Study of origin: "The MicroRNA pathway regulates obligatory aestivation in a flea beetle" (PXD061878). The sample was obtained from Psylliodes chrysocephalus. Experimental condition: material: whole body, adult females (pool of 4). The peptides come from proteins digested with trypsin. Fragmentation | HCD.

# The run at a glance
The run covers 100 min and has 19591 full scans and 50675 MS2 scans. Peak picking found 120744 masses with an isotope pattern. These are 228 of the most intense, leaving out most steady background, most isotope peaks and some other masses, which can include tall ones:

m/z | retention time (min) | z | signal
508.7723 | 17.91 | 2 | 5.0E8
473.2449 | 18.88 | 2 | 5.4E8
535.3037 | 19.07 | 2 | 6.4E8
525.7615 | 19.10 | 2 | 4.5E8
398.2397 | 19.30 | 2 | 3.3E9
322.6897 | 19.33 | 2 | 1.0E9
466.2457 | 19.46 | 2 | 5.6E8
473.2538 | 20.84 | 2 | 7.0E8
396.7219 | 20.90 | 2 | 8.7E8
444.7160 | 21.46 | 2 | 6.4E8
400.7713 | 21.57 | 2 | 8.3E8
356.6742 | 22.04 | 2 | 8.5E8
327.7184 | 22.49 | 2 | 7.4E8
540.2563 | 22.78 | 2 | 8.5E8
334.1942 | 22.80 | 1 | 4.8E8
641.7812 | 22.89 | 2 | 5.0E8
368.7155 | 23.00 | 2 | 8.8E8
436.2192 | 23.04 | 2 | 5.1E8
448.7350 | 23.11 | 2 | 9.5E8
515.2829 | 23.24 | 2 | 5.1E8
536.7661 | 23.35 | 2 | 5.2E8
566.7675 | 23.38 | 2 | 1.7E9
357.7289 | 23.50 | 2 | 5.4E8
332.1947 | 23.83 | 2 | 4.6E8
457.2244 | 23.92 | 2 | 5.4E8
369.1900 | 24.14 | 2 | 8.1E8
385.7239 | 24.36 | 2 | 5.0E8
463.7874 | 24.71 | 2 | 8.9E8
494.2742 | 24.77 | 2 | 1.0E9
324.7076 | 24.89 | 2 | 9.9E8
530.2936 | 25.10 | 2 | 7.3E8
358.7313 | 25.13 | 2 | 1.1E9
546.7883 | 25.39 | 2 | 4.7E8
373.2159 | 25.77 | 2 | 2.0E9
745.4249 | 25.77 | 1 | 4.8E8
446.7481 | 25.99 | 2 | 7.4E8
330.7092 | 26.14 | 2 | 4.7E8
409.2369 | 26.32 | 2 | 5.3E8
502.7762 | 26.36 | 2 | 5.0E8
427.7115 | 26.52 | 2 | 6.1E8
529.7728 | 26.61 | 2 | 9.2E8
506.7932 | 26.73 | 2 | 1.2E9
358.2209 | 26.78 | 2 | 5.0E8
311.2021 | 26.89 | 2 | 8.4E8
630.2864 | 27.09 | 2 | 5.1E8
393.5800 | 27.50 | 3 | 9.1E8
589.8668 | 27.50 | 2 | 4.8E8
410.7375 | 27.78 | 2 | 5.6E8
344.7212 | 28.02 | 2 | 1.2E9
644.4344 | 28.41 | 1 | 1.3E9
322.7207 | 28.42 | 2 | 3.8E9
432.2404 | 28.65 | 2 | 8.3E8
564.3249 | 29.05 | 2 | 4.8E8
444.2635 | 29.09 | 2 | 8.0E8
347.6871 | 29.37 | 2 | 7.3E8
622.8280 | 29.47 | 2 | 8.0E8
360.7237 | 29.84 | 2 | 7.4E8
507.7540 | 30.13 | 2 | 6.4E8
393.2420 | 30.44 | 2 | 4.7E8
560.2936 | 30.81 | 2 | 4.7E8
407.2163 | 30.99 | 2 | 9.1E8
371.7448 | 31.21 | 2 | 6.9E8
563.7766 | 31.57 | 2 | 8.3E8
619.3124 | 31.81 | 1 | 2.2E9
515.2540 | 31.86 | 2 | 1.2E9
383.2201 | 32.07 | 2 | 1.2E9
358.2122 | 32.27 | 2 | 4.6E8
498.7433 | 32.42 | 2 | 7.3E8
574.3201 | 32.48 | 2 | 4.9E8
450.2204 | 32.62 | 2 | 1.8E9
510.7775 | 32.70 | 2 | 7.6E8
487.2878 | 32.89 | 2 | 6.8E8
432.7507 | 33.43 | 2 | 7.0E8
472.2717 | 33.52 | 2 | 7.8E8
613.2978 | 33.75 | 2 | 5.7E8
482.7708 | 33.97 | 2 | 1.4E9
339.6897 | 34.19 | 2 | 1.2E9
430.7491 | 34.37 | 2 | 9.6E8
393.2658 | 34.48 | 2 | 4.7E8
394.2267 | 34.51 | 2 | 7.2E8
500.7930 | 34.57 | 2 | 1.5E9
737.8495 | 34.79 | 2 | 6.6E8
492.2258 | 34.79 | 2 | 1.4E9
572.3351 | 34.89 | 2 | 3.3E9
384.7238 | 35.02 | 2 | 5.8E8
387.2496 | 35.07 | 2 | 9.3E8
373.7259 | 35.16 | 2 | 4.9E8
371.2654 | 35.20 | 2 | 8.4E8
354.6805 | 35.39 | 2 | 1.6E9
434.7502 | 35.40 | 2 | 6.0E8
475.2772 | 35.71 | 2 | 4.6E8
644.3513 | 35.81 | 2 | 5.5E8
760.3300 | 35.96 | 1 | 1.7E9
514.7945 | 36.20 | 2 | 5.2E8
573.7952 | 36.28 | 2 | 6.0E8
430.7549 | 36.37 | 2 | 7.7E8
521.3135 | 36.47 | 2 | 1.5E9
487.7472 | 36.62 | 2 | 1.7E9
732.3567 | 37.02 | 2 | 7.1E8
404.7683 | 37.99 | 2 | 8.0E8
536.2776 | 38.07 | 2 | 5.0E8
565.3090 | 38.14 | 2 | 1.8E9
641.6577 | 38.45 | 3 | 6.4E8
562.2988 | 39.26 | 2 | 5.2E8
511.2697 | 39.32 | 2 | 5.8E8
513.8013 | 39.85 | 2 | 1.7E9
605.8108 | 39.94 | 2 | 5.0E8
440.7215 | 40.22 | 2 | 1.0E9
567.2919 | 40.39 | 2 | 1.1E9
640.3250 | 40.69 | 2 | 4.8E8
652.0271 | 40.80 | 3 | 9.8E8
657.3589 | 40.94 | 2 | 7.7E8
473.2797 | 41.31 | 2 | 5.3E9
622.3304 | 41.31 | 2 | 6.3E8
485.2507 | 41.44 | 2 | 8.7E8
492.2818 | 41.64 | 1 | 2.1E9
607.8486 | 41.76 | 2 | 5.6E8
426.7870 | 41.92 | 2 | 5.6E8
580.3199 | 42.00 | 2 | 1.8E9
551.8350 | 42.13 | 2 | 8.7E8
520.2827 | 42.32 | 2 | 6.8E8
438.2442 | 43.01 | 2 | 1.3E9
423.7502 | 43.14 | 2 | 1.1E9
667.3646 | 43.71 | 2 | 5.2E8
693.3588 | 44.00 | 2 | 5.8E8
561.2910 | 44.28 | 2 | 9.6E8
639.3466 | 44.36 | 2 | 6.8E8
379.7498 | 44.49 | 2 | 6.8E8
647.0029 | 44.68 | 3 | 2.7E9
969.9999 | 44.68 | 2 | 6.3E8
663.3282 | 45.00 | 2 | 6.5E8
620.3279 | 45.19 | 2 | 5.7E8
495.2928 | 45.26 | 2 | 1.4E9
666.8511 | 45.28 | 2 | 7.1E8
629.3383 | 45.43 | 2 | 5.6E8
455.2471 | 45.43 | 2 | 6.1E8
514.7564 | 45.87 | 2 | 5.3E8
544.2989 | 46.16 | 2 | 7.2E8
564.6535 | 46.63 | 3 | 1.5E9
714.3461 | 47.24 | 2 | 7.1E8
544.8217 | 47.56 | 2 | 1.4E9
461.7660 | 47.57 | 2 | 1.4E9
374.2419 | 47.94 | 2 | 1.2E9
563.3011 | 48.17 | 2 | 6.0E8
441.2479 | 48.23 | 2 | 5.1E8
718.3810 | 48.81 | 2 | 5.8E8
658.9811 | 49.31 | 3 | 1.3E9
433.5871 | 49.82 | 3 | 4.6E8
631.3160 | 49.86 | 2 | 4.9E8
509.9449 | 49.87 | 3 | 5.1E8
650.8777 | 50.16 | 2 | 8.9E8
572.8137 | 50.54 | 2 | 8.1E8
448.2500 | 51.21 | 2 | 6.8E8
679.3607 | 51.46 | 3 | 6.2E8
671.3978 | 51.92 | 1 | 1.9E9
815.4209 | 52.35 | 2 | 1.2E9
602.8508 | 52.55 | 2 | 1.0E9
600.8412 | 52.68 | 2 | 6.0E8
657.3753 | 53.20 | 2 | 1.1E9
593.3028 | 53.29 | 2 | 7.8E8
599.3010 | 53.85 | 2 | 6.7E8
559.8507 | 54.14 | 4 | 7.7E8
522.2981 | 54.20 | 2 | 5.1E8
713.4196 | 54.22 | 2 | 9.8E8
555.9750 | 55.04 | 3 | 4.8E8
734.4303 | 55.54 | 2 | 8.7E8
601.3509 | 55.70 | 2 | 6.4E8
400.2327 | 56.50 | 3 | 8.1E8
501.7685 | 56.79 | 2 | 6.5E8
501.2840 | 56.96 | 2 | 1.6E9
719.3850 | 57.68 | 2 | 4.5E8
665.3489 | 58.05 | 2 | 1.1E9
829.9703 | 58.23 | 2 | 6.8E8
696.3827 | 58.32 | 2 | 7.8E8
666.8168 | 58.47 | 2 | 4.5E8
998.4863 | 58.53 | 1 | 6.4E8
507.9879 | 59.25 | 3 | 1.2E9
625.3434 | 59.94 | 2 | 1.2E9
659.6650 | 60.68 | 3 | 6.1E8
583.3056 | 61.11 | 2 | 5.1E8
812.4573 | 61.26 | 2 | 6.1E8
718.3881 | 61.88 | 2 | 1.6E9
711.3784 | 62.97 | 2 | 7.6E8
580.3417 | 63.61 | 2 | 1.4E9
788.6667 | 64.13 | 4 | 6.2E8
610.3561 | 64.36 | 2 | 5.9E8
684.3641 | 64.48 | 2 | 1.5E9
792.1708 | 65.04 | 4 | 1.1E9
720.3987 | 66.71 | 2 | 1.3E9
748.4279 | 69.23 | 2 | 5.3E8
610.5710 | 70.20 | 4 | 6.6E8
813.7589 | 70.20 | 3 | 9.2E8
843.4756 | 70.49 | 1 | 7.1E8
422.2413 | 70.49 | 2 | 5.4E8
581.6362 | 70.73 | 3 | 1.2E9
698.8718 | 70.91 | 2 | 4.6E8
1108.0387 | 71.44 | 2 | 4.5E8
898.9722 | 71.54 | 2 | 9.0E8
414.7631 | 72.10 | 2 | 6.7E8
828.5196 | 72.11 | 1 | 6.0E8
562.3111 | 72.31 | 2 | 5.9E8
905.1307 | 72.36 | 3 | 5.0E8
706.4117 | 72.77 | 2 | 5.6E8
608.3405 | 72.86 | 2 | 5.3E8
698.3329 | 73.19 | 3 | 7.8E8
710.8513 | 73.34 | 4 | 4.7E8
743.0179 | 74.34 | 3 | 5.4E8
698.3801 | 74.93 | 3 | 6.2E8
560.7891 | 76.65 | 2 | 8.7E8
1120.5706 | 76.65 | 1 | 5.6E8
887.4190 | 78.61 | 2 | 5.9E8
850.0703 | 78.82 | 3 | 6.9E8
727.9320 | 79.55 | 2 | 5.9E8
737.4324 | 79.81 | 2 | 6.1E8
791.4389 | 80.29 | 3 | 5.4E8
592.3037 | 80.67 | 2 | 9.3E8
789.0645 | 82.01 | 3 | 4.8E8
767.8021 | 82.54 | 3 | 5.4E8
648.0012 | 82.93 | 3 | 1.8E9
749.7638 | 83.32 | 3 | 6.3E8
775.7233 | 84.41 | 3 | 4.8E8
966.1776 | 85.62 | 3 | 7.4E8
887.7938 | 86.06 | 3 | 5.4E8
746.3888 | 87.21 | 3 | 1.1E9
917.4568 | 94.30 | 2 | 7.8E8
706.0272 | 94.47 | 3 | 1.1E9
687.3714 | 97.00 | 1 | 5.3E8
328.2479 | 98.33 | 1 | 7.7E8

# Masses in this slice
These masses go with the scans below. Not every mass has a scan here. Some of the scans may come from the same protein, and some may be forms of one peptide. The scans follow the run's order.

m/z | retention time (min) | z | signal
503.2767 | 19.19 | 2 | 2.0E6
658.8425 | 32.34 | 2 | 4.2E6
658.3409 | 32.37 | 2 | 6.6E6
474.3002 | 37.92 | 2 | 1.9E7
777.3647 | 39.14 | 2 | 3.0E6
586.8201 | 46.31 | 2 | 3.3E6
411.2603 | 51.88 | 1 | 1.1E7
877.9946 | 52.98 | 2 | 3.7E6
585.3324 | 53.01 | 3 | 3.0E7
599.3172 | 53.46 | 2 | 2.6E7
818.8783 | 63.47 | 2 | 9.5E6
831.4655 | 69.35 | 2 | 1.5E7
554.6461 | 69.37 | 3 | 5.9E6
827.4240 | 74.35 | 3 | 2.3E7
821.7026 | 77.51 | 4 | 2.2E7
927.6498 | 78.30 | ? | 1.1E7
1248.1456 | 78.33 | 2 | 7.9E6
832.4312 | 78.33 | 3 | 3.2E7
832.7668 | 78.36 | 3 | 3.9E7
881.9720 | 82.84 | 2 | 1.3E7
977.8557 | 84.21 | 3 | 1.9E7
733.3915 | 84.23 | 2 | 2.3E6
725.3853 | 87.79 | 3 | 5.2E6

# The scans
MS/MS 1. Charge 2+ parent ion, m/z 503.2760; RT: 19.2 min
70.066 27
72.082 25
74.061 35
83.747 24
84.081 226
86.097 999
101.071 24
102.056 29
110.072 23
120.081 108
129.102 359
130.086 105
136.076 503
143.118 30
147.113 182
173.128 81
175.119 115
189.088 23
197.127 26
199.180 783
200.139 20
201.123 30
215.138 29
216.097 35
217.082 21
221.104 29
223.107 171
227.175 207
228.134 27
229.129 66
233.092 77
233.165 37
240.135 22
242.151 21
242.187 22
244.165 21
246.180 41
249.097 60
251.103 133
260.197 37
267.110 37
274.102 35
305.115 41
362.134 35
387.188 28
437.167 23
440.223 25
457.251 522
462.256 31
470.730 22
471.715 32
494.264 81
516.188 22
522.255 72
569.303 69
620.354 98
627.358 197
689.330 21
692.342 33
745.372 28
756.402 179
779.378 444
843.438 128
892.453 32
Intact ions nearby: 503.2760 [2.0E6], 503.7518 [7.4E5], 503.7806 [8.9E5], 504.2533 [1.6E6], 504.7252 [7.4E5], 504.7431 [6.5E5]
Suggested sequence: LLSTESEVK - fairly confident, 85%
From: Resistance to inhibitors of cholinesterase protein 3 N-terminal domain-containing protein (PSYICH_LOCUS11510, A0A9P0D4I6)
Fragment matches:
imm. L/I: 86.097
a2: 199.180
y7: 779.378
y1-H2O: 129.102
imm. K-NH3: 84.081
b2: 227.175
y1: 147.113
y1-NH3: 130.086
internal LS-CO: 173.128
y2: 246.180
imm. T: 74.061
y6: 692.342
y8: 892.453
y4: 462.256
internal LS: 201.123
imm. E: 102.056
imm. V: 72.082
internal ST: 189.088
internal ES: 217.082
Likely also present: YSEGLPGQR (2+, m/z 503.75): y1 175.119, b2 251.103, b4 437.167, y4 457.251, y6 627.358, y7 756.402

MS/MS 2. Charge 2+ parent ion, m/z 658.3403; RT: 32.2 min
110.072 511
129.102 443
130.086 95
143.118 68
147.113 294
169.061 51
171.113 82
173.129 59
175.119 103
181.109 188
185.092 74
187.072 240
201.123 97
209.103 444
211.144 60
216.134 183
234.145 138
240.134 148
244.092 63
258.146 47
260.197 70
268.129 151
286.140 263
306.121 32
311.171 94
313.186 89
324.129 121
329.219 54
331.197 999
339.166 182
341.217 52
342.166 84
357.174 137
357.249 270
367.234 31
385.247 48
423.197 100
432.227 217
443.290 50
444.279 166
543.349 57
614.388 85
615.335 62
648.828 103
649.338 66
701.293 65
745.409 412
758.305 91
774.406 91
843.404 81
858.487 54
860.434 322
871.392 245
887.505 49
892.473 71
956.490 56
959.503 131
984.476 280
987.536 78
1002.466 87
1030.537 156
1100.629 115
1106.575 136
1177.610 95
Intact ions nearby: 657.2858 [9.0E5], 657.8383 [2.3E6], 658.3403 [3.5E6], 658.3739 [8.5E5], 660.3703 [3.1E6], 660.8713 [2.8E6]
Suggested sequence: EGVAVDPTESALK - confident, 99%
From: Uncharacterized protein (PSYICH_LOCUS13897, A0A9P0D9J3)
Fragment matches:
y1-H2O: 129.102
y7: 745.409
y8: 860.434
y1: 147.113
b3: 286.140
b2: 187.072
b4-H2O: 339.166
y10: 1030.537
b3-H2O: 268.129
b4: 357.174
y9: 959.503
y1-NH3: 130.086
y8-NH3: 843.404
y2: 260.197
precursor-H2O++: 649.338
b2-H2O: 169.061
a3: 258.146
Likely also present: HADVYDGLLPSK (2+, m/z 657.84): b2 209.103, y2 234.145, b3 324.129, y3 331.197, b4 423.197, y4 444.279, y6 614.388, b6 701.293, b7 758.305, b8 871.392, y8 892.473, b9 984.476, y10 1106.575, y11 1177.610

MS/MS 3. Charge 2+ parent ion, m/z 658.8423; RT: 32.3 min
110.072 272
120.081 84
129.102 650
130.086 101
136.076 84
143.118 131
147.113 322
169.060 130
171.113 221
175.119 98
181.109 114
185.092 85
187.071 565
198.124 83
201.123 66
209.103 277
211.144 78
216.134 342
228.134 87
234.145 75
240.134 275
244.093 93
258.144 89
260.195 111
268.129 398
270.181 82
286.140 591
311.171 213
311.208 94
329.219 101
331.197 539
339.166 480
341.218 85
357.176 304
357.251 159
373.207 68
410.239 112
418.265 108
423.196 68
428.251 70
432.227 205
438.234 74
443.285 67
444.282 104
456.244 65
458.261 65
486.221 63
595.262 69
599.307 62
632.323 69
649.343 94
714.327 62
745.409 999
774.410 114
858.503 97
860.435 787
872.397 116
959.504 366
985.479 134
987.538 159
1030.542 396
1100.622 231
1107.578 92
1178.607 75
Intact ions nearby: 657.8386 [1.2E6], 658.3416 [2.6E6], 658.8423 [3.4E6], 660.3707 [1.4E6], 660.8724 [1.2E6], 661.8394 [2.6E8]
Suggested sequence: EGVAVDPTESALK as its M+1 isotope - confident, 99%
From: Uncharacterized protein (PSYICH_LOCUS13897, A0A9P0D9J3)
Fragment matches:
y7: 745.409
y8: 860.435
y1-H2O: 129.102
b3: 286.140
b2: 187.071
b4-H2O: 339.166
b3-H2O: 268.129
y10: 1030.542
y9: 959.504
y1: 147.113
b4: 357.176
internal VA: 171.113
internal VA-CO: 143.118
b2-H2O: 169.060
y2: 260.195
y4: 418.265
y1-NH3: 130.086
a3: 258.144
internal GVA: 228.134
internal VAV: 270.181
b5-H2O: 438.234
a5: 428.251
y7++: 373.207
b5: 456.244
internal PTESA: 486.221
internal PTESAL: 599.307

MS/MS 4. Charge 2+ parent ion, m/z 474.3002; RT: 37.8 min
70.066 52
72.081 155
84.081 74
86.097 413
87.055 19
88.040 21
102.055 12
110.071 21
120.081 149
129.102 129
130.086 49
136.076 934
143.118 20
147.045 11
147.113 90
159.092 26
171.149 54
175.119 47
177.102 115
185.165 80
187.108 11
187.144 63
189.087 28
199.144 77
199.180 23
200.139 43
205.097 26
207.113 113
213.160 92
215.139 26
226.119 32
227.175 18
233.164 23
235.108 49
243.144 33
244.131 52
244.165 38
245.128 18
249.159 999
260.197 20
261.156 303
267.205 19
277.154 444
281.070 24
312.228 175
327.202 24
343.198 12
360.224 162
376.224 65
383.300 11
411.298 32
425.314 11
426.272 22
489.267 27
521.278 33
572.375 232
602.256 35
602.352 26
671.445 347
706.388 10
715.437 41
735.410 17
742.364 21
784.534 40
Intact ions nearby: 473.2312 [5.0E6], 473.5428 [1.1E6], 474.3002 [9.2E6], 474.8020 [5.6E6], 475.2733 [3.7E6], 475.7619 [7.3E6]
Suggested sequence: YLVVLVNK - confident, 99%
From: Tr-type G domain-containing protein (PSYICH_LOCUS9726, A0A9P0D2Z0)
Fragment matches:
a2: 249.159
imm. Y: 136.076
b2: 277.154
imm. L/I: 86.097
y6: 671.445
y2: 261.156
y5: 572.375
internal LVV: 312.228
y3: 360.224
imm. V: 72.081
y1-H2O: 129.102
internal LV: 213.160
y1: 147.113
internal LV-CO: 185.165
internal VV: 199.144
imm. K-NH3: 84.081
b3: 376.224
internal VV-CO: 171.149
y2-NH3: 244.131
y1-NH3: 130.086
y7: 784.534
y2-H2O: 243.144
internal VVLV: 411.298
internal LVN: 327.202
internal VLVN: 426.272
imm. N: 87.055
y3-NH3: 343.198
internal LVVL: 425.314

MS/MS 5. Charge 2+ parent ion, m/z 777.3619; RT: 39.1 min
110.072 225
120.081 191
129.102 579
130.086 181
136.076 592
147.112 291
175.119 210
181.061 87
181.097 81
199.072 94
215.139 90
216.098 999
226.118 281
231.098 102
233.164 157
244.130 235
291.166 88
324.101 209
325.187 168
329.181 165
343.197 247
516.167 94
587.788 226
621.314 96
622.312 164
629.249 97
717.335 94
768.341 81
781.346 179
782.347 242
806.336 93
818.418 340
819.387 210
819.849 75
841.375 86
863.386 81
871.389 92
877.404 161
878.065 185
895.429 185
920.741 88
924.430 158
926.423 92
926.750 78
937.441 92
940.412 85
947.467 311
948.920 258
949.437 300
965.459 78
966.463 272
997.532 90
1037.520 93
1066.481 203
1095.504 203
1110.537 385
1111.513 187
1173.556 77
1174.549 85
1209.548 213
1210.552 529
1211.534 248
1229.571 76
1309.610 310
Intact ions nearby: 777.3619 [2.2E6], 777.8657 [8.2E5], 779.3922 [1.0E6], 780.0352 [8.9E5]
Suggested sequence: DKVDEAIC[+57.0215]PWYR as its M+2 isotope - fairly confident, 90%
From: Tr-type G domain-containing protein (PSYICH_LOCUS9726, A0A9P0D2Z0)
Fragment matches:
imm. Y: 136.076
y9 iso1: 1210.552
b2-H2O: 226.118
y7 iso1: 966.463
b3: 343.197
y5 iso1: 782.347
b2: 244.130
y9: 1209.548
y1: 175.119
y5: 781.346
b3-H2O: 325.187
y4 iso1: 622.312
y6-NH3: 877.404
y4: 621.314
y7: 965.459

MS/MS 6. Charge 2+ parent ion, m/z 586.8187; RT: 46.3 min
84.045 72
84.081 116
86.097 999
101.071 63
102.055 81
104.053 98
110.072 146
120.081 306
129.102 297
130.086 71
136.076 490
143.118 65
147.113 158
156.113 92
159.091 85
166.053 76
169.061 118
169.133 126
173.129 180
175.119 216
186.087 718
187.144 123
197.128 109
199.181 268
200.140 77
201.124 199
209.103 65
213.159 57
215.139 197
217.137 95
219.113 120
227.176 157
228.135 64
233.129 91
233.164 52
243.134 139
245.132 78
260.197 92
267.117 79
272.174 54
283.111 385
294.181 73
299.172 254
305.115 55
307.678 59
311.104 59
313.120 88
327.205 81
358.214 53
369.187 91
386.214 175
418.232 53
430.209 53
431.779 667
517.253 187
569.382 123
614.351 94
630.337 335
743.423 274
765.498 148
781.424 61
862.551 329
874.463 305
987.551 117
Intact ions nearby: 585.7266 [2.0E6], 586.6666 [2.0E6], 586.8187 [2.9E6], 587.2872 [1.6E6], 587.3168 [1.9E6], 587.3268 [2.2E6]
Suggested sequence: GQIMLIMPNR - confident, 99%
From: Tr-type G domain-containing protein (PSYICH_LOCUS9726, A0A9P0D2Z0)
Fragment matches:
imm. L/I: 86.097
b2: 186.087
y5: 630.337
y7: 874.463
y6: 743.423
b3: 299.172
y1: 175.119
y4: 517.253
y3: 386.214
b2-NH3: 169.061
y8: 987.551
imm. M: 104.053
y3-NH3: 369.187
imm. Q-NH3: 84.045
imm. Q: 101.071
b4: 430.209
internal IML: 358.214

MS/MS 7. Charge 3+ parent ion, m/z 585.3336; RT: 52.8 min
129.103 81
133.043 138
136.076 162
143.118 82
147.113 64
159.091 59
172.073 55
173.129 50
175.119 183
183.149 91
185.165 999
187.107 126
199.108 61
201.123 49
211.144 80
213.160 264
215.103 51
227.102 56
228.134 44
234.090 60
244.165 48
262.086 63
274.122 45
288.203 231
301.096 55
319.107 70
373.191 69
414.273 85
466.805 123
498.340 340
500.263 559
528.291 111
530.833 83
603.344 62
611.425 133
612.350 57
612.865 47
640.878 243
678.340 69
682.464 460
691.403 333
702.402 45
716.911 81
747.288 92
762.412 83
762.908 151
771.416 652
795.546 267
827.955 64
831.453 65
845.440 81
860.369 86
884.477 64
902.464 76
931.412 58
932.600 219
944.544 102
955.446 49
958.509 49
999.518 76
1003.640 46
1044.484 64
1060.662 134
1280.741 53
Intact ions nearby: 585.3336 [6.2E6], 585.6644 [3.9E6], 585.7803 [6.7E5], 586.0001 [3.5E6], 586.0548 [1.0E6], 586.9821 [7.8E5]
Suggested sequence: VIC[+57.0215]TGYGAHIALPILR - confident, 99%
From: Proteasome subunit beta (PSYICH_LOCUS11478, A0A9P0GIV4)
Fragment matches:
a2: 185.165
y14++: 771.416
y6: 682.464
y4: 498.340
y13++: 691.403
y7: 795.546
b2: 213.160
y12++: 640.878
y2: 288.203
y8: 932.600
y1: 175.119
imm. Y: 136.076
y14-NH3++: 762.908
imm. C(cam): 133.043
y10: 1060.662
y5: 611.425
y8++: 466.805
internal LP-CO: 183.149
y10++: 530.833
y14-H2O++: 762.412
internal LP: 211.144
internal C[+57.0215]TG: 319.107
b3: 373.191
y15++: 827.955
internal C[+57.0215]T: 262.086
internal C[+57.0215]T-CO: 234.090
internal C[+57.0215]TG-H2O: 301.096
y12: 1280.741
y9: 1003.640
internal IC[+57.0215]: 274.122

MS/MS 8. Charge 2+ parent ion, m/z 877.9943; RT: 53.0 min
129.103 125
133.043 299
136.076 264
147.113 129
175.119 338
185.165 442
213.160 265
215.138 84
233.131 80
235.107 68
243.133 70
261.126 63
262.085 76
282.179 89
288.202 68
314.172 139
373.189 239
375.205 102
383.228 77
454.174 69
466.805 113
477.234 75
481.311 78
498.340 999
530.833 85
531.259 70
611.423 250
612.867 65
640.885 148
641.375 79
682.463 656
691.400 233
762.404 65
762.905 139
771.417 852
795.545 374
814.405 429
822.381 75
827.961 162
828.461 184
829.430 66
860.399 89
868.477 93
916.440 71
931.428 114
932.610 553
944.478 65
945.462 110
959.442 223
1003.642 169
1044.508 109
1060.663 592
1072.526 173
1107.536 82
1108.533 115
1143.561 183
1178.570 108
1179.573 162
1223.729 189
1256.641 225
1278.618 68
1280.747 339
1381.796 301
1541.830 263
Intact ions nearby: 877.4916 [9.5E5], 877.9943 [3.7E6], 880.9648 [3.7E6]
Suggested sequence: VIC[+57.0215]TGYGAHIALPILR as its M+1 isotope - confident, 99%
From: Proteasome subunit beta (PSYICH_LOCUS11478, A0A9P0GIV4)
Fragment matches:
y4: 498.340
y14++: 771.417
y6: 682.463
y10: 1060.663
y8: 932.610
a2: 185.165
y7: 795.545
y12: 1280.747
y1: 175.119
y13: 1381.796
imm. C(cam): 133.043
b2: 213.160
imm. Y: 136.076
y14: 1541.830
y5: 611.423
b3: 373.189
y13++: 691.400
b12: 1256.641
b9: 959.442
y11: 1223.729
y15++ iso1: 828.461
b11: 1143.561
b10: 1072.526
y9: 1003.642
y15++: 827.961
y14-NH3++: 762.905
y8++: 466.805
internal ALP: 282.179
y10++: 530.833
y4-NH3: 481.311
internal C[+57.0215]T: 262.085
b8: 822.381
b5: 531.259
y2: 288.202
y14-H2O++: 762.404

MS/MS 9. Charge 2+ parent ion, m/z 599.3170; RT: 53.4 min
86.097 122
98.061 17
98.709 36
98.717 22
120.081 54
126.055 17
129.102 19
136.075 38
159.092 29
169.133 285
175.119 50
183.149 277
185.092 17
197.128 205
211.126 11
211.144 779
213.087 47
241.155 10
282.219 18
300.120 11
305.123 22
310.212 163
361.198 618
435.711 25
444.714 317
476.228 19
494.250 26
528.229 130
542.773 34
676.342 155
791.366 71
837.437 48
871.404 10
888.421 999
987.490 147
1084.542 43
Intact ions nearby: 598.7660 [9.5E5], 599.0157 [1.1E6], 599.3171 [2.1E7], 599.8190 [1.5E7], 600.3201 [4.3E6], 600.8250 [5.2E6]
Suggested sequence: LPVPDSIDWR - confident, 99%
From: Uncharacterized protein (PSYICH_LOCUS13897, A0A9P0D9J3)
Fragment matches:
y7: 888.421
b2: 211.144
y2: 361.198
y7++: 444.714
internal PV-CO: 169.133
a2: 183.149
internal PV: 197.128
b3: 310.212
y5: 676.342
y8: 987.490
internal PDSID: 528.229
imm. L/I: 86.097
y6: 791.366
y1: 175.119
b8: 837.437
internal PD: 213.087
y9: 1084.542
y9++: 542.773
imm. W: 159.092
y8++: 494.250
y7-H2O++: 435.711
y3: 476.228
a3: 282.219
internal PD-CO: 185.092
internal PDS: 300.120

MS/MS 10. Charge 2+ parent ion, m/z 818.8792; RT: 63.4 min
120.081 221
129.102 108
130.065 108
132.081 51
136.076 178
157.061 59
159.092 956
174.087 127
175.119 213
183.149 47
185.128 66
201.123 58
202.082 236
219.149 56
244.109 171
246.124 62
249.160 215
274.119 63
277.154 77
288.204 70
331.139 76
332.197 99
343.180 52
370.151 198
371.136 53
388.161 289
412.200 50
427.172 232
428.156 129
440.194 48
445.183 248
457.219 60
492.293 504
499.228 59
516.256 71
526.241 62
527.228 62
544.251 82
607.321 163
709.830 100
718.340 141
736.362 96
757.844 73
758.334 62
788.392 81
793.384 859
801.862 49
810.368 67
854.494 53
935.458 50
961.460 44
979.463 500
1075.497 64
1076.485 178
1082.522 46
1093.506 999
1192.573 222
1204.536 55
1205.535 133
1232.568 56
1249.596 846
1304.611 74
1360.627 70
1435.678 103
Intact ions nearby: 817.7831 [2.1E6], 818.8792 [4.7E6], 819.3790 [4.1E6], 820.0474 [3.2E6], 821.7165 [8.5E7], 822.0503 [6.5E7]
Suggested sequence: NSWGVNWGEDGFLR - confident, 99%
From: Uncharacterized protein (PSYICH_LOCUS13897, A0A9P0D9J3)
Fragment matches:
y9: 1093.506
imm. W: 159.092
y7: 793.384
y11: 1249.596
y4: 492.293
y8: 979.463
b3: 388.161
b4: 445.183
b2: 202.082
b4-H2O: 427.172
y10: 1192.573
imm. F: 120.081
y1: 175.119
b3-H2O: 370.151
y9-NH3: 1076.485
internal WG: 244.109
y5: 607.321
y12++: 718.340
b4-NH3: 428.156
a2: 174.087
y12: 1435.678
y12-NH3++: 709.830
y6: 736.362
b5: 544.251
internal SWG: 331.139
a5: 516.256
y2: 288.204
precursor-NH3++: 810.368
y9-H2O: 1075.497
internal SW: 274.119
b5-NH3: 527.228
internal SW-CO: 246.124
b5-H2O: 526.241
internal WGVN: 457.219
y11-NH3: 1232.568
b3-NH3: 371.136
y8-H2O: 961.460

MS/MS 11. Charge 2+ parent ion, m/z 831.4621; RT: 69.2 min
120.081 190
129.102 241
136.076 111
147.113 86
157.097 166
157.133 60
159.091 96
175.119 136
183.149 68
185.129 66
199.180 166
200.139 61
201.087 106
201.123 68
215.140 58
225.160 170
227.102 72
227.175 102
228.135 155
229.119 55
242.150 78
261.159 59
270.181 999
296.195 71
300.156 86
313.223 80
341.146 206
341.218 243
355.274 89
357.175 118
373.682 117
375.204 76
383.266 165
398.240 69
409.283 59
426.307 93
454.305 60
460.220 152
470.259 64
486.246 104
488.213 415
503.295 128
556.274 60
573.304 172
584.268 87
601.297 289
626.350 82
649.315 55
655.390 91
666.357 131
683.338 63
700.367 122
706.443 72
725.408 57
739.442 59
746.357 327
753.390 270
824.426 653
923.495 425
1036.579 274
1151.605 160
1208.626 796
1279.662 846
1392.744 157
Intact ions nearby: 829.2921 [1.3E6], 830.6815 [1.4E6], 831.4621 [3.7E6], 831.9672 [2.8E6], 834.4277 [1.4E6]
Suggested sequence: GVLIAGDLVASYGSLAR - confident, 99%
From: Proteasome subunit beta (PSYICH_LOCUS11478, A0A9P0GIV4)
Fragment matches:
b3: 270.181
y13: 1279.662
y12: 1208.626
y8: 824.426
y9: 923.495
y10: 1036.579
y7: 753.390
a2: 129.102
internal LI-CO: 199.180
b2: 157.097
b4: 383.266
y11: 1151.605
y14: 1392.744
y1: 175.119
y6: 666.357
y5: 503.295
internal IAGD: 357.175
imm. Y: 136.076
internal LI: 227.175
a5: 426.307
b7: 626.350
internal IAG: 242.150
internal SL: 201.123
internal IA: 185.129
b5: 454.305
internal IA-CO: 157.133
b8: 739.442
internal DL: 229.119

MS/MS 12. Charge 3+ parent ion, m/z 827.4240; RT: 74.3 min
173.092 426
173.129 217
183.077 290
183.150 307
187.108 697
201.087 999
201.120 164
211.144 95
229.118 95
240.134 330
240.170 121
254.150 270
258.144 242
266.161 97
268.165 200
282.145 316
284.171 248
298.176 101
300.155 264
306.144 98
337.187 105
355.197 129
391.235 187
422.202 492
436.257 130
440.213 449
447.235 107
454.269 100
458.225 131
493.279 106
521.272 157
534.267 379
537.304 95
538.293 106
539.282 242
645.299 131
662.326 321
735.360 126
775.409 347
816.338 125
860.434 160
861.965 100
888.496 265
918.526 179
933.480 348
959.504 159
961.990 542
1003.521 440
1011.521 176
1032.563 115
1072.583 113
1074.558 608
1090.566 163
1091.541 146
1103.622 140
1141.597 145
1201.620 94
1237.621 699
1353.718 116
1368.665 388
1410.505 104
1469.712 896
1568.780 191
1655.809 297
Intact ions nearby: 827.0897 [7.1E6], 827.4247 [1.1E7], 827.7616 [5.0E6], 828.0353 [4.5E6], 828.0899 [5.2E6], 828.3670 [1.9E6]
Suggested sequence: EAVGTVGPISVTMYADLLQSYHK as its M+1 isotope - confident, 99%
From: Uncharacterized protein (PSYICH_LOCUS13897, A0A9P0D9J3)
Fragment matches:
b2: 201.087
y12: 1469.712
y10: 1237.621
internal SV: 187.108
y9: 1074.558
y17++: 961.990
b5-H2O: 440.213
y8: 1003.521
a2: 173.092
y11: 1368.665
y4: 534.267
y16++: 933.480
y6: 775.409
internal VGT-H2O: 240.134
y5: 662.326
b3-H2O: 282.145
internal PI-CO: 183.150
y14: 1655.809
b2-H2O: 183.077
internal VGP: 254.150
y7: 888.496
b3: 300.155
y2: 284.171
b6-H2O: 539.282
internal VGT: 258.144
internal GPI: 268.165
y13: 1568.780
y18++: 1011.521
y20++: 1090.566
b5: 458.225
y5-NH3: 645.299
internal TVGP: 355.197
y12++: 735.360
y3: 447.235
internal PIS: 298.176
y2-H2O: 266.161
internal DL: 229.118
internal PI: 211.144

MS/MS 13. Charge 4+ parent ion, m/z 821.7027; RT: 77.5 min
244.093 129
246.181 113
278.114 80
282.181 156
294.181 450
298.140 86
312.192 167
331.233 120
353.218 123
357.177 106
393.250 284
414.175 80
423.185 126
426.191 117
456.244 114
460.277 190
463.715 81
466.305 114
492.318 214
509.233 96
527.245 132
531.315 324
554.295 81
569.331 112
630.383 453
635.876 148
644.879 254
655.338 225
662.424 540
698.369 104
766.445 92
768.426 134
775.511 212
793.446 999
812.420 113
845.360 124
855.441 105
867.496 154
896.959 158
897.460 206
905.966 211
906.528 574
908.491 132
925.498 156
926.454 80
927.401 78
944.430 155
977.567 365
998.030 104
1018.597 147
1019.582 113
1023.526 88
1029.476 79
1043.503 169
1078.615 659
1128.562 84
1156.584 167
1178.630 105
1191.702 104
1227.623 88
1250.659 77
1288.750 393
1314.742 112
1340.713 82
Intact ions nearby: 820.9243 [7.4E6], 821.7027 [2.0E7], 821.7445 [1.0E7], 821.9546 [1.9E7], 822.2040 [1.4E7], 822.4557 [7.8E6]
Suggested sequence: no peptide assigned

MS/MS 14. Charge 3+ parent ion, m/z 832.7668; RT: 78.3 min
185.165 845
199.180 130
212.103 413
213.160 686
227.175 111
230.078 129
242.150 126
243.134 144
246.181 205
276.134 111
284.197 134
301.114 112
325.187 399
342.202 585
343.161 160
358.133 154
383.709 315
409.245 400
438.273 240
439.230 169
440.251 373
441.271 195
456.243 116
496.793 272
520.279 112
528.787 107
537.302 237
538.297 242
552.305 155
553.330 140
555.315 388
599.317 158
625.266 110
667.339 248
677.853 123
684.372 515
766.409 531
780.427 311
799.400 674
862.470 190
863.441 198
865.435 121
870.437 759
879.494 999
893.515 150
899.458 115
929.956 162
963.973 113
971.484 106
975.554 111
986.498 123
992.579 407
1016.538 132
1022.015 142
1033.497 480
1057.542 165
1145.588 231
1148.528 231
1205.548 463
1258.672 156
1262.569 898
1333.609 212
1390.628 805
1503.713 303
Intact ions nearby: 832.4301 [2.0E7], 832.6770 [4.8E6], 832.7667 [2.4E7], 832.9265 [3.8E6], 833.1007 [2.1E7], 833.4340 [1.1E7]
Suggested sequence: VIEVNPNIILGAGGDYADFQYVK as its M+1 isotope - confident, 99%
From: Proteasome subunit beta (PSYICH_LOCUS11478, A0A9P0GIV4)
Fragment matches:
b8: 879.494
y11: 1262.569
a2: 185.165
y13: 1390.628
y7: 870.437
b2: 213.160
y6: 799.400
b3: 342.202
b7: 766.409
y5: 684.372
y8: 1033.497
y10: 1205.548
internal NP: 212.103
b9: 992.579
y3: 409.245
internal PNI: 325.187
b5: 555.315
y14: 1503.713
y5-NH3: 667.339
internal PNII: 438.273
y4: 537.302
y9: 1148.528
y12: 1333.609
y2: 246.181
b4: 441.271
b8-NH3: 862.470
internal NPNI: 439.230
internal EVN: 343.161
internal IE: 243.134
internal ILG: 284.197
internal II-CO: 199.180
internal GGD: 230.078
internal LGA: 242.150
internal IEVN: 456.243
y4-NH3: 520.279
internal AGGD: 301.114
b9-NH3: 975.554
internal II: 227.175
internal FQ: 276.134

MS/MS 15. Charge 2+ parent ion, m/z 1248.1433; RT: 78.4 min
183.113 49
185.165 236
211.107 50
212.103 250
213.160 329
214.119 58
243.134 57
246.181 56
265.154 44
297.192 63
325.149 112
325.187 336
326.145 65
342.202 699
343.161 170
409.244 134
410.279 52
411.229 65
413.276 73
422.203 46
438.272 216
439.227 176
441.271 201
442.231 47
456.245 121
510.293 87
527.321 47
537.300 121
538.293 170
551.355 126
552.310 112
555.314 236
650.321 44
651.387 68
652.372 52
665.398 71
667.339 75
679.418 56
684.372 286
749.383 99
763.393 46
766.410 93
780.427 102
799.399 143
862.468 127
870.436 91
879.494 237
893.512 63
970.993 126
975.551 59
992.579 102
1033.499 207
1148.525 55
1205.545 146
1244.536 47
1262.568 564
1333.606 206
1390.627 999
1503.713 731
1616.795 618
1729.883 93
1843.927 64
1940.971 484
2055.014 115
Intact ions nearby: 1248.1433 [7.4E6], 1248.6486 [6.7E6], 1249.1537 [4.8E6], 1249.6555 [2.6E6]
Suggested sequence: VIEVNPNIILGAGGDYADFQYVK - confident, 99%
From: Proteasome subunit beta (PSYICH_LOCUS11478, A0A9P0GIV4)
Fragment matches:
y13: 1390.627
y14: 1503.713
b3: 342.202
y15: 1616.795
y11: 1262.568
y18: 1940.971
internal PNI: 325.187
b2: 213.160
y5: 684.372
internal NP: 212.103
b8: 879.494
a2: 185.165
b5: 555.314
internal PNII: 438.272
y8: 1033.499
y12: 1333.606
b4: 441.271
internal NPNI: 439.227
internal EVN: 343.161
y10: 1205.545
y6: 799.399
y3: 409.244
b8-NH3: 862.468
y18++: 970.993
internal PNIIL: 551.355
internal IEVN: 456.245
y4: 537.300
y19: 2055.014
internal EVN-H2O: 325.149
b9: 992.579
b7-NH3: 749.383
y16: 1729.883
b7: 766.410
y7: 870.436
y5-NH3: 667.339
a4: 413.276
internal NPN: 326.145
y17: 1843.927
b9-NH3: 975.551
internal VN: 214.119
internal IE: 243.134
y2: 246.181
y9: 1148.525
b6: 652.372
a5: 527.321

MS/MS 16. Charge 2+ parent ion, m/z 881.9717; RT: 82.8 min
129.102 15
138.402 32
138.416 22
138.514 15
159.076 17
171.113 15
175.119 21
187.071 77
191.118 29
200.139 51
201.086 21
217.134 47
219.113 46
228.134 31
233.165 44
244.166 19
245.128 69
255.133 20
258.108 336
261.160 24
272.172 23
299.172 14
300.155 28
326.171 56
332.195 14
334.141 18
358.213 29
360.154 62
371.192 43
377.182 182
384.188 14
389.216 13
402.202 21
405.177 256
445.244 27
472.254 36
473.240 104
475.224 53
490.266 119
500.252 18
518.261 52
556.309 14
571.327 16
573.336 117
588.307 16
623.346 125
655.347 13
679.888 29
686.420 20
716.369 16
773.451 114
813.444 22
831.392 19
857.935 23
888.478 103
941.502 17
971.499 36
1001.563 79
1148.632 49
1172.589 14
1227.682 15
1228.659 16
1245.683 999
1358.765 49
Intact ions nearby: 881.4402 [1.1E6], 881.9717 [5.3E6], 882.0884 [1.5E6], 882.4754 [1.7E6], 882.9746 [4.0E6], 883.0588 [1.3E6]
Suggested sequence: GEAFIPFIDSLPSLTR - confident, 99%
From: Tr-type G domain-containing protein (PSYICH_LOCUS9726, A0A9P0D2Z0)
Fragment matches:
y11: 1245.683
b3: 258.108
b4: 405.177
a4: 377.182
y11++: 623.346
a5: 490.266
y5: 573.336
y7: 773.451
internal PFID: 473.240
y8: 888.478
y9: 1001.563
b2: 187.071
internal PF: 245.128
b5: 518.261
y10: 1148.632
y12: 1358.765
internal PF-CO: 217.134
internal AF: 219.113
internal FI-CO: 233.165
internal FIP: 358.213
internal AF-CO: 191.118
y12++: 679.888
internal FI: 261.160
y1: 175.119
internal EA: 201.086
y6: 686.420
b5-H2O: 500.252
a2: 159.076
y11-NH3: 1228.659
y11-H2O: 1227.682
b11-H2O: 1172.589
y5-NH3: 556.309
internal AFI: 332.195

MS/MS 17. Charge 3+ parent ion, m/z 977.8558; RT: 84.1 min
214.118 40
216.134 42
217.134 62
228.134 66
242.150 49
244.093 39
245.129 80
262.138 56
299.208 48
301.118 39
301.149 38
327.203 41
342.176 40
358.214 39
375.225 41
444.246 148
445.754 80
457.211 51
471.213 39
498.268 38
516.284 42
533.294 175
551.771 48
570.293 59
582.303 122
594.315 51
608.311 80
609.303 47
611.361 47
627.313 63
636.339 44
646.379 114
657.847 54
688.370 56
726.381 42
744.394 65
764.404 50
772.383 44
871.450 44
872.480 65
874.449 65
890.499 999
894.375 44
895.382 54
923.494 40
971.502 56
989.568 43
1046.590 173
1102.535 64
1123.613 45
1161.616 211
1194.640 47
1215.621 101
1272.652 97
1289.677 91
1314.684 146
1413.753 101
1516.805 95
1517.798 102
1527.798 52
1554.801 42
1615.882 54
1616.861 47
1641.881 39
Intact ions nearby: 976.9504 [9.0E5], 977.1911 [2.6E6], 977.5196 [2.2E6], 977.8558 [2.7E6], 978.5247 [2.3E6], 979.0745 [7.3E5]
Suggested sequence: SKLDPFWNNLVVGGLQDGVPFLGTIDK as its M+2 isotope - confident, 99%
From: Proteasome subunit beta (PSYICH_LOCUS11478, A0A9P0GIV4)
Fragment matches:
y8: 890.499
y11: 1161.616
y5: 533.294
y10: 1046.590
b4: 444.246
b11: 1314.684
y6: 646.379
y15 iso1: 1517.798
b12: 1413.753
b10: 1215.621
y12-NH3: 1272.652
y15: 1516.805
y12: 1289.677
y8++: 445.754
b10++: 608.311
internal PF: 245.129
internal NL: 228.134
b7: 874.449
b9: 1102.535
internal PF-CO: 217.134
y2: 262.138
b6: 688.370
b11++: 657.847
y16: 1615.882
b14: 1527.798
b14++: 764.404
internal LQ: 242.150
b9++: 551.771
y12-H2O++: 636.339
internal PFWNNL: 772.383
y9: 989.568
b2: 216.134
internal PFLGT: 516.284
internal NLV: 327.203
y3: 375.225
internal VGG: 214.118
internal NNL: 342.176
internal QD: 244.093
internal PFL: 358.214

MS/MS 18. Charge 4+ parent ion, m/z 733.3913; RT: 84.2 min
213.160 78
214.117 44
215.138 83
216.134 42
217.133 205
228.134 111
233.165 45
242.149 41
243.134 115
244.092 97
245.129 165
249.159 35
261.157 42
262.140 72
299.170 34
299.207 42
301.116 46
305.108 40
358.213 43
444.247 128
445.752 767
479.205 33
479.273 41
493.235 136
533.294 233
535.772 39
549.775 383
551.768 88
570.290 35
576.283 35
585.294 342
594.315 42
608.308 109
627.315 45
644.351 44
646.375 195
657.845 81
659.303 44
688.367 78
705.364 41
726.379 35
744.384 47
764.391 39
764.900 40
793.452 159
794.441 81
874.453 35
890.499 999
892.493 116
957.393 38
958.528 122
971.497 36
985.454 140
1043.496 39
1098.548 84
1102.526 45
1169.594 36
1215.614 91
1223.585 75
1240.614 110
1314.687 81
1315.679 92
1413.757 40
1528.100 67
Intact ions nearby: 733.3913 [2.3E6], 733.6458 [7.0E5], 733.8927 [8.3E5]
Suggested sequence: SKLDPFWNNLVVGGLQDGVPFLGTIDK as its M+1 isotope - fairly confident, 95% or SKLDPFWNNLVVGGLQ[+0.9840]DGVPFLGTIDK - doubtful, 5%
The extra dalton could be deamidation or an isotope peak.
From: Proteasome subunit beta (PSYICH_LOCUS11478, A0A9P0GIV4)
Fragment matches, assuming the first:
y8: 890.499
y8++: 445.752
y5: 533.294
internal PF-CO: 217.133
y6: 646.375
internal PF: 245.129
y7: 793.452
b4: 444.247
internal NL: 228.134
b10++: 608.308
internal QD: 244.092
b11 iso1: 1315.679
b10: 1215.614
b9++: 551.768
internal TI: 215.138
b11++: 657.845
b11: 1314.687
internal LV: 213.160
b6: 688.367
y2: 262.140
internal QDG: 301.116
b9: 1102.526
internal FL-CO: 233.165
internal VGG: 214.117
internal PFL: 358.213
internal FL: 261.157
b2: 216.134
internal LQ: 242.149
b12: 1413.757
b14++: 764.391
b7: 874.453
internal GLQ: 299.170

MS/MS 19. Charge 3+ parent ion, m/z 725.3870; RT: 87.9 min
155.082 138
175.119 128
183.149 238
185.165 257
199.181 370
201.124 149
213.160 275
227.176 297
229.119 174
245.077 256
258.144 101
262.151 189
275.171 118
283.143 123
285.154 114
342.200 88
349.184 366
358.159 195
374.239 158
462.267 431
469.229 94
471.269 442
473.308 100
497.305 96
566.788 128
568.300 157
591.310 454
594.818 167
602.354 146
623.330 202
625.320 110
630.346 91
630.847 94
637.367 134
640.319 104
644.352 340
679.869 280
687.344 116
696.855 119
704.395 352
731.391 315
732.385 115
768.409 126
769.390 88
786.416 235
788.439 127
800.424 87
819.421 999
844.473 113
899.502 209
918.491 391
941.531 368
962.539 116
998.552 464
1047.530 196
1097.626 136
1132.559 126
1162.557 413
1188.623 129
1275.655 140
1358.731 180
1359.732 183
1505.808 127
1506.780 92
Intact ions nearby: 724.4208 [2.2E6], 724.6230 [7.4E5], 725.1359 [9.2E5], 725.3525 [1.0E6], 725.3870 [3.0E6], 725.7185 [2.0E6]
Suggested sequence: IVVNAMSALLDEVDLELSSR - confident, 99%
From: Resistance to inhibitors of cholinesterase protein 3 N-terminal domain-containing protein (PSYICH_LOCUS11510, A0A9P0D4I6)
Fragment matches:
y7: 819.421
y5: 591.310
y4: 462.267
y10: 1162.557
y8: 918.491
y3: 349.184
y6: 704.395
b2: 213.160
a2: 185.165
b8: 786.416
b9: 899.502
y9: 1047.530
internal LDE: 358.159
y2: 262.151
y11: 1275.655
y1: 175.119
b8-H2O: 768.409
internal VNA: 285.154
b5: 497.305
b8-NH3: 769.390
internal LLD: 342.200

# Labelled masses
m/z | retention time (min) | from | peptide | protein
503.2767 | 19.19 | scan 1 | LLSTESEVK | Resistance to inhibitors of cholinesterase protein 3 N-terminal domain-containing protein (A0A9P0D4I6)
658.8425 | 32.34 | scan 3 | EGVAVDPTESALK as its M+1 isotope | Uncharacterized protein (A0A9P0D9J3)
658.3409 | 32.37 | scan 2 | EGVAVDPTESALK | Uncharacterized protein (A0A9P0D9J3)
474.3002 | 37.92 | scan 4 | YLVVLVNK | Tr-type G domain-containing protein (A0A9P0D2Z0)
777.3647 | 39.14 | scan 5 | DKVDEAIC[+57.0215]PWYR as its M+2 isotope | Tr-type G domain-containing protein (A0A9P0D2Z0)
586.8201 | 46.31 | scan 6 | GQIMLIMPNR | Tr-type G domain-containing protein (A0A9P0D2Z0)
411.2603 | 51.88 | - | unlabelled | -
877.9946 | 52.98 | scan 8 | VIC[+57.0215]TGYGAHIALPILR as its M+1 isotope | Proteasome subunit beta (A0A9P0GIV4)
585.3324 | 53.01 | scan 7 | VIC[+57.0215]TGYGAHIALPILR | Proteasome subunit beta (A0A9P0GIV4)
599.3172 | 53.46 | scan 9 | LPVPDSIDWR | Uncharacterized protein (A0A9P0D9J3)
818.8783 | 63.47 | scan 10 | NSWGVNWGEDGFLR | Uncharacterized protein (A0A9P0D9J3)
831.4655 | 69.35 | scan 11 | GVLIAGDLVASYGSLAR | Proteasome subunit beta (A0A9P0GIV4)
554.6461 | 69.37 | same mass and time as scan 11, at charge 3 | GVLIAGDLVASYGSLAR | Proteasome subunit beta (A0A9P0GIV4)
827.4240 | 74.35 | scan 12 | EAVGTVGPISVTMYADLLQSYHK as its M+1 isotope | Uncharacterized protein (A0A9P0D9J3)
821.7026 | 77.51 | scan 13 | unlabelled | -
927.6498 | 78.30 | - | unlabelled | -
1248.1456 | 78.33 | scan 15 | VIEVNPNIILGAGGDYADFQYVK | Proteasome subunit beta (A0A9P0GIV4)
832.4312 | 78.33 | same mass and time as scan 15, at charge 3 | VIEVNPNIILGAGGDYADFQYVK | Proteasome subunit beta (A0A9P0GIV4)
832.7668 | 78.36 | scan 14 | VIEVNPNIILGAGGDYADFQYVK as its M+1 isotope | Proteasome subunit beta (A0A9P0GIV4)
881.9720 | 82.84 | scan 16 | GEAFIPFIDSLPSLTR | Tr-type G domain-containing protein (A0A9P0D2Z0)
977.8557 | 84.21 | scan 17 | SKLDPFWNNLVVGGLQDGVPFLGTIDK as its M+2 isotope | Proteasome subunit beta (A0A9P0GIV4)
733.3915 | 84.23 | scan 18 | SKLDPFWNNLVVGGLQDGVPFLGTIDK as its M+1 isotope | Proteasome subunit beta (A0A9P0GIV4)
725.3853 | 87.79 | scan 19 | IVVNAMSALLDEVDLELSSR | Resistance to inhibitors of cholinesterase protein 3 N-terminal domain-containing protein (A0A9P0D4I6)

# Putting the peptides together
- Scans 1 and 19: 2 peptides of Resistance to inhibitors of cholinesterase protein 3 N-terminal domain-containing protein (PSYICH_LOCUS11510, A0A9P0D4I6). These scans cover residues 279-298 and 650-658 of its 1269 residues.
- Scans 2, 3, 9, 10 and 12: 4 peptides of Uncharacterized protein (PSYICH_LOCUS13897, A0A9P0D9J3). These scans cover residues 108-117, 217-252 and 337-350 of its 371 residues.
- Scans 4, 5, 6 and 16: 4 peptides of Tr-type G domain-containing protein (PSYICH_LOCUS9726, A0A9P0D2Z0). These scans cover residues 308-315, 365-392 and 425-434 of its 631 residues.
- Scans 7, 8, 11, 14, 15, 17 and 18: 4 peptides of Proteasome subunit beta (PSYICH_LOCUS11478, A0A9P0GIV4). These scans cover residues 57-73, 80-102, 139-165 and 174-189 of its 254 residues.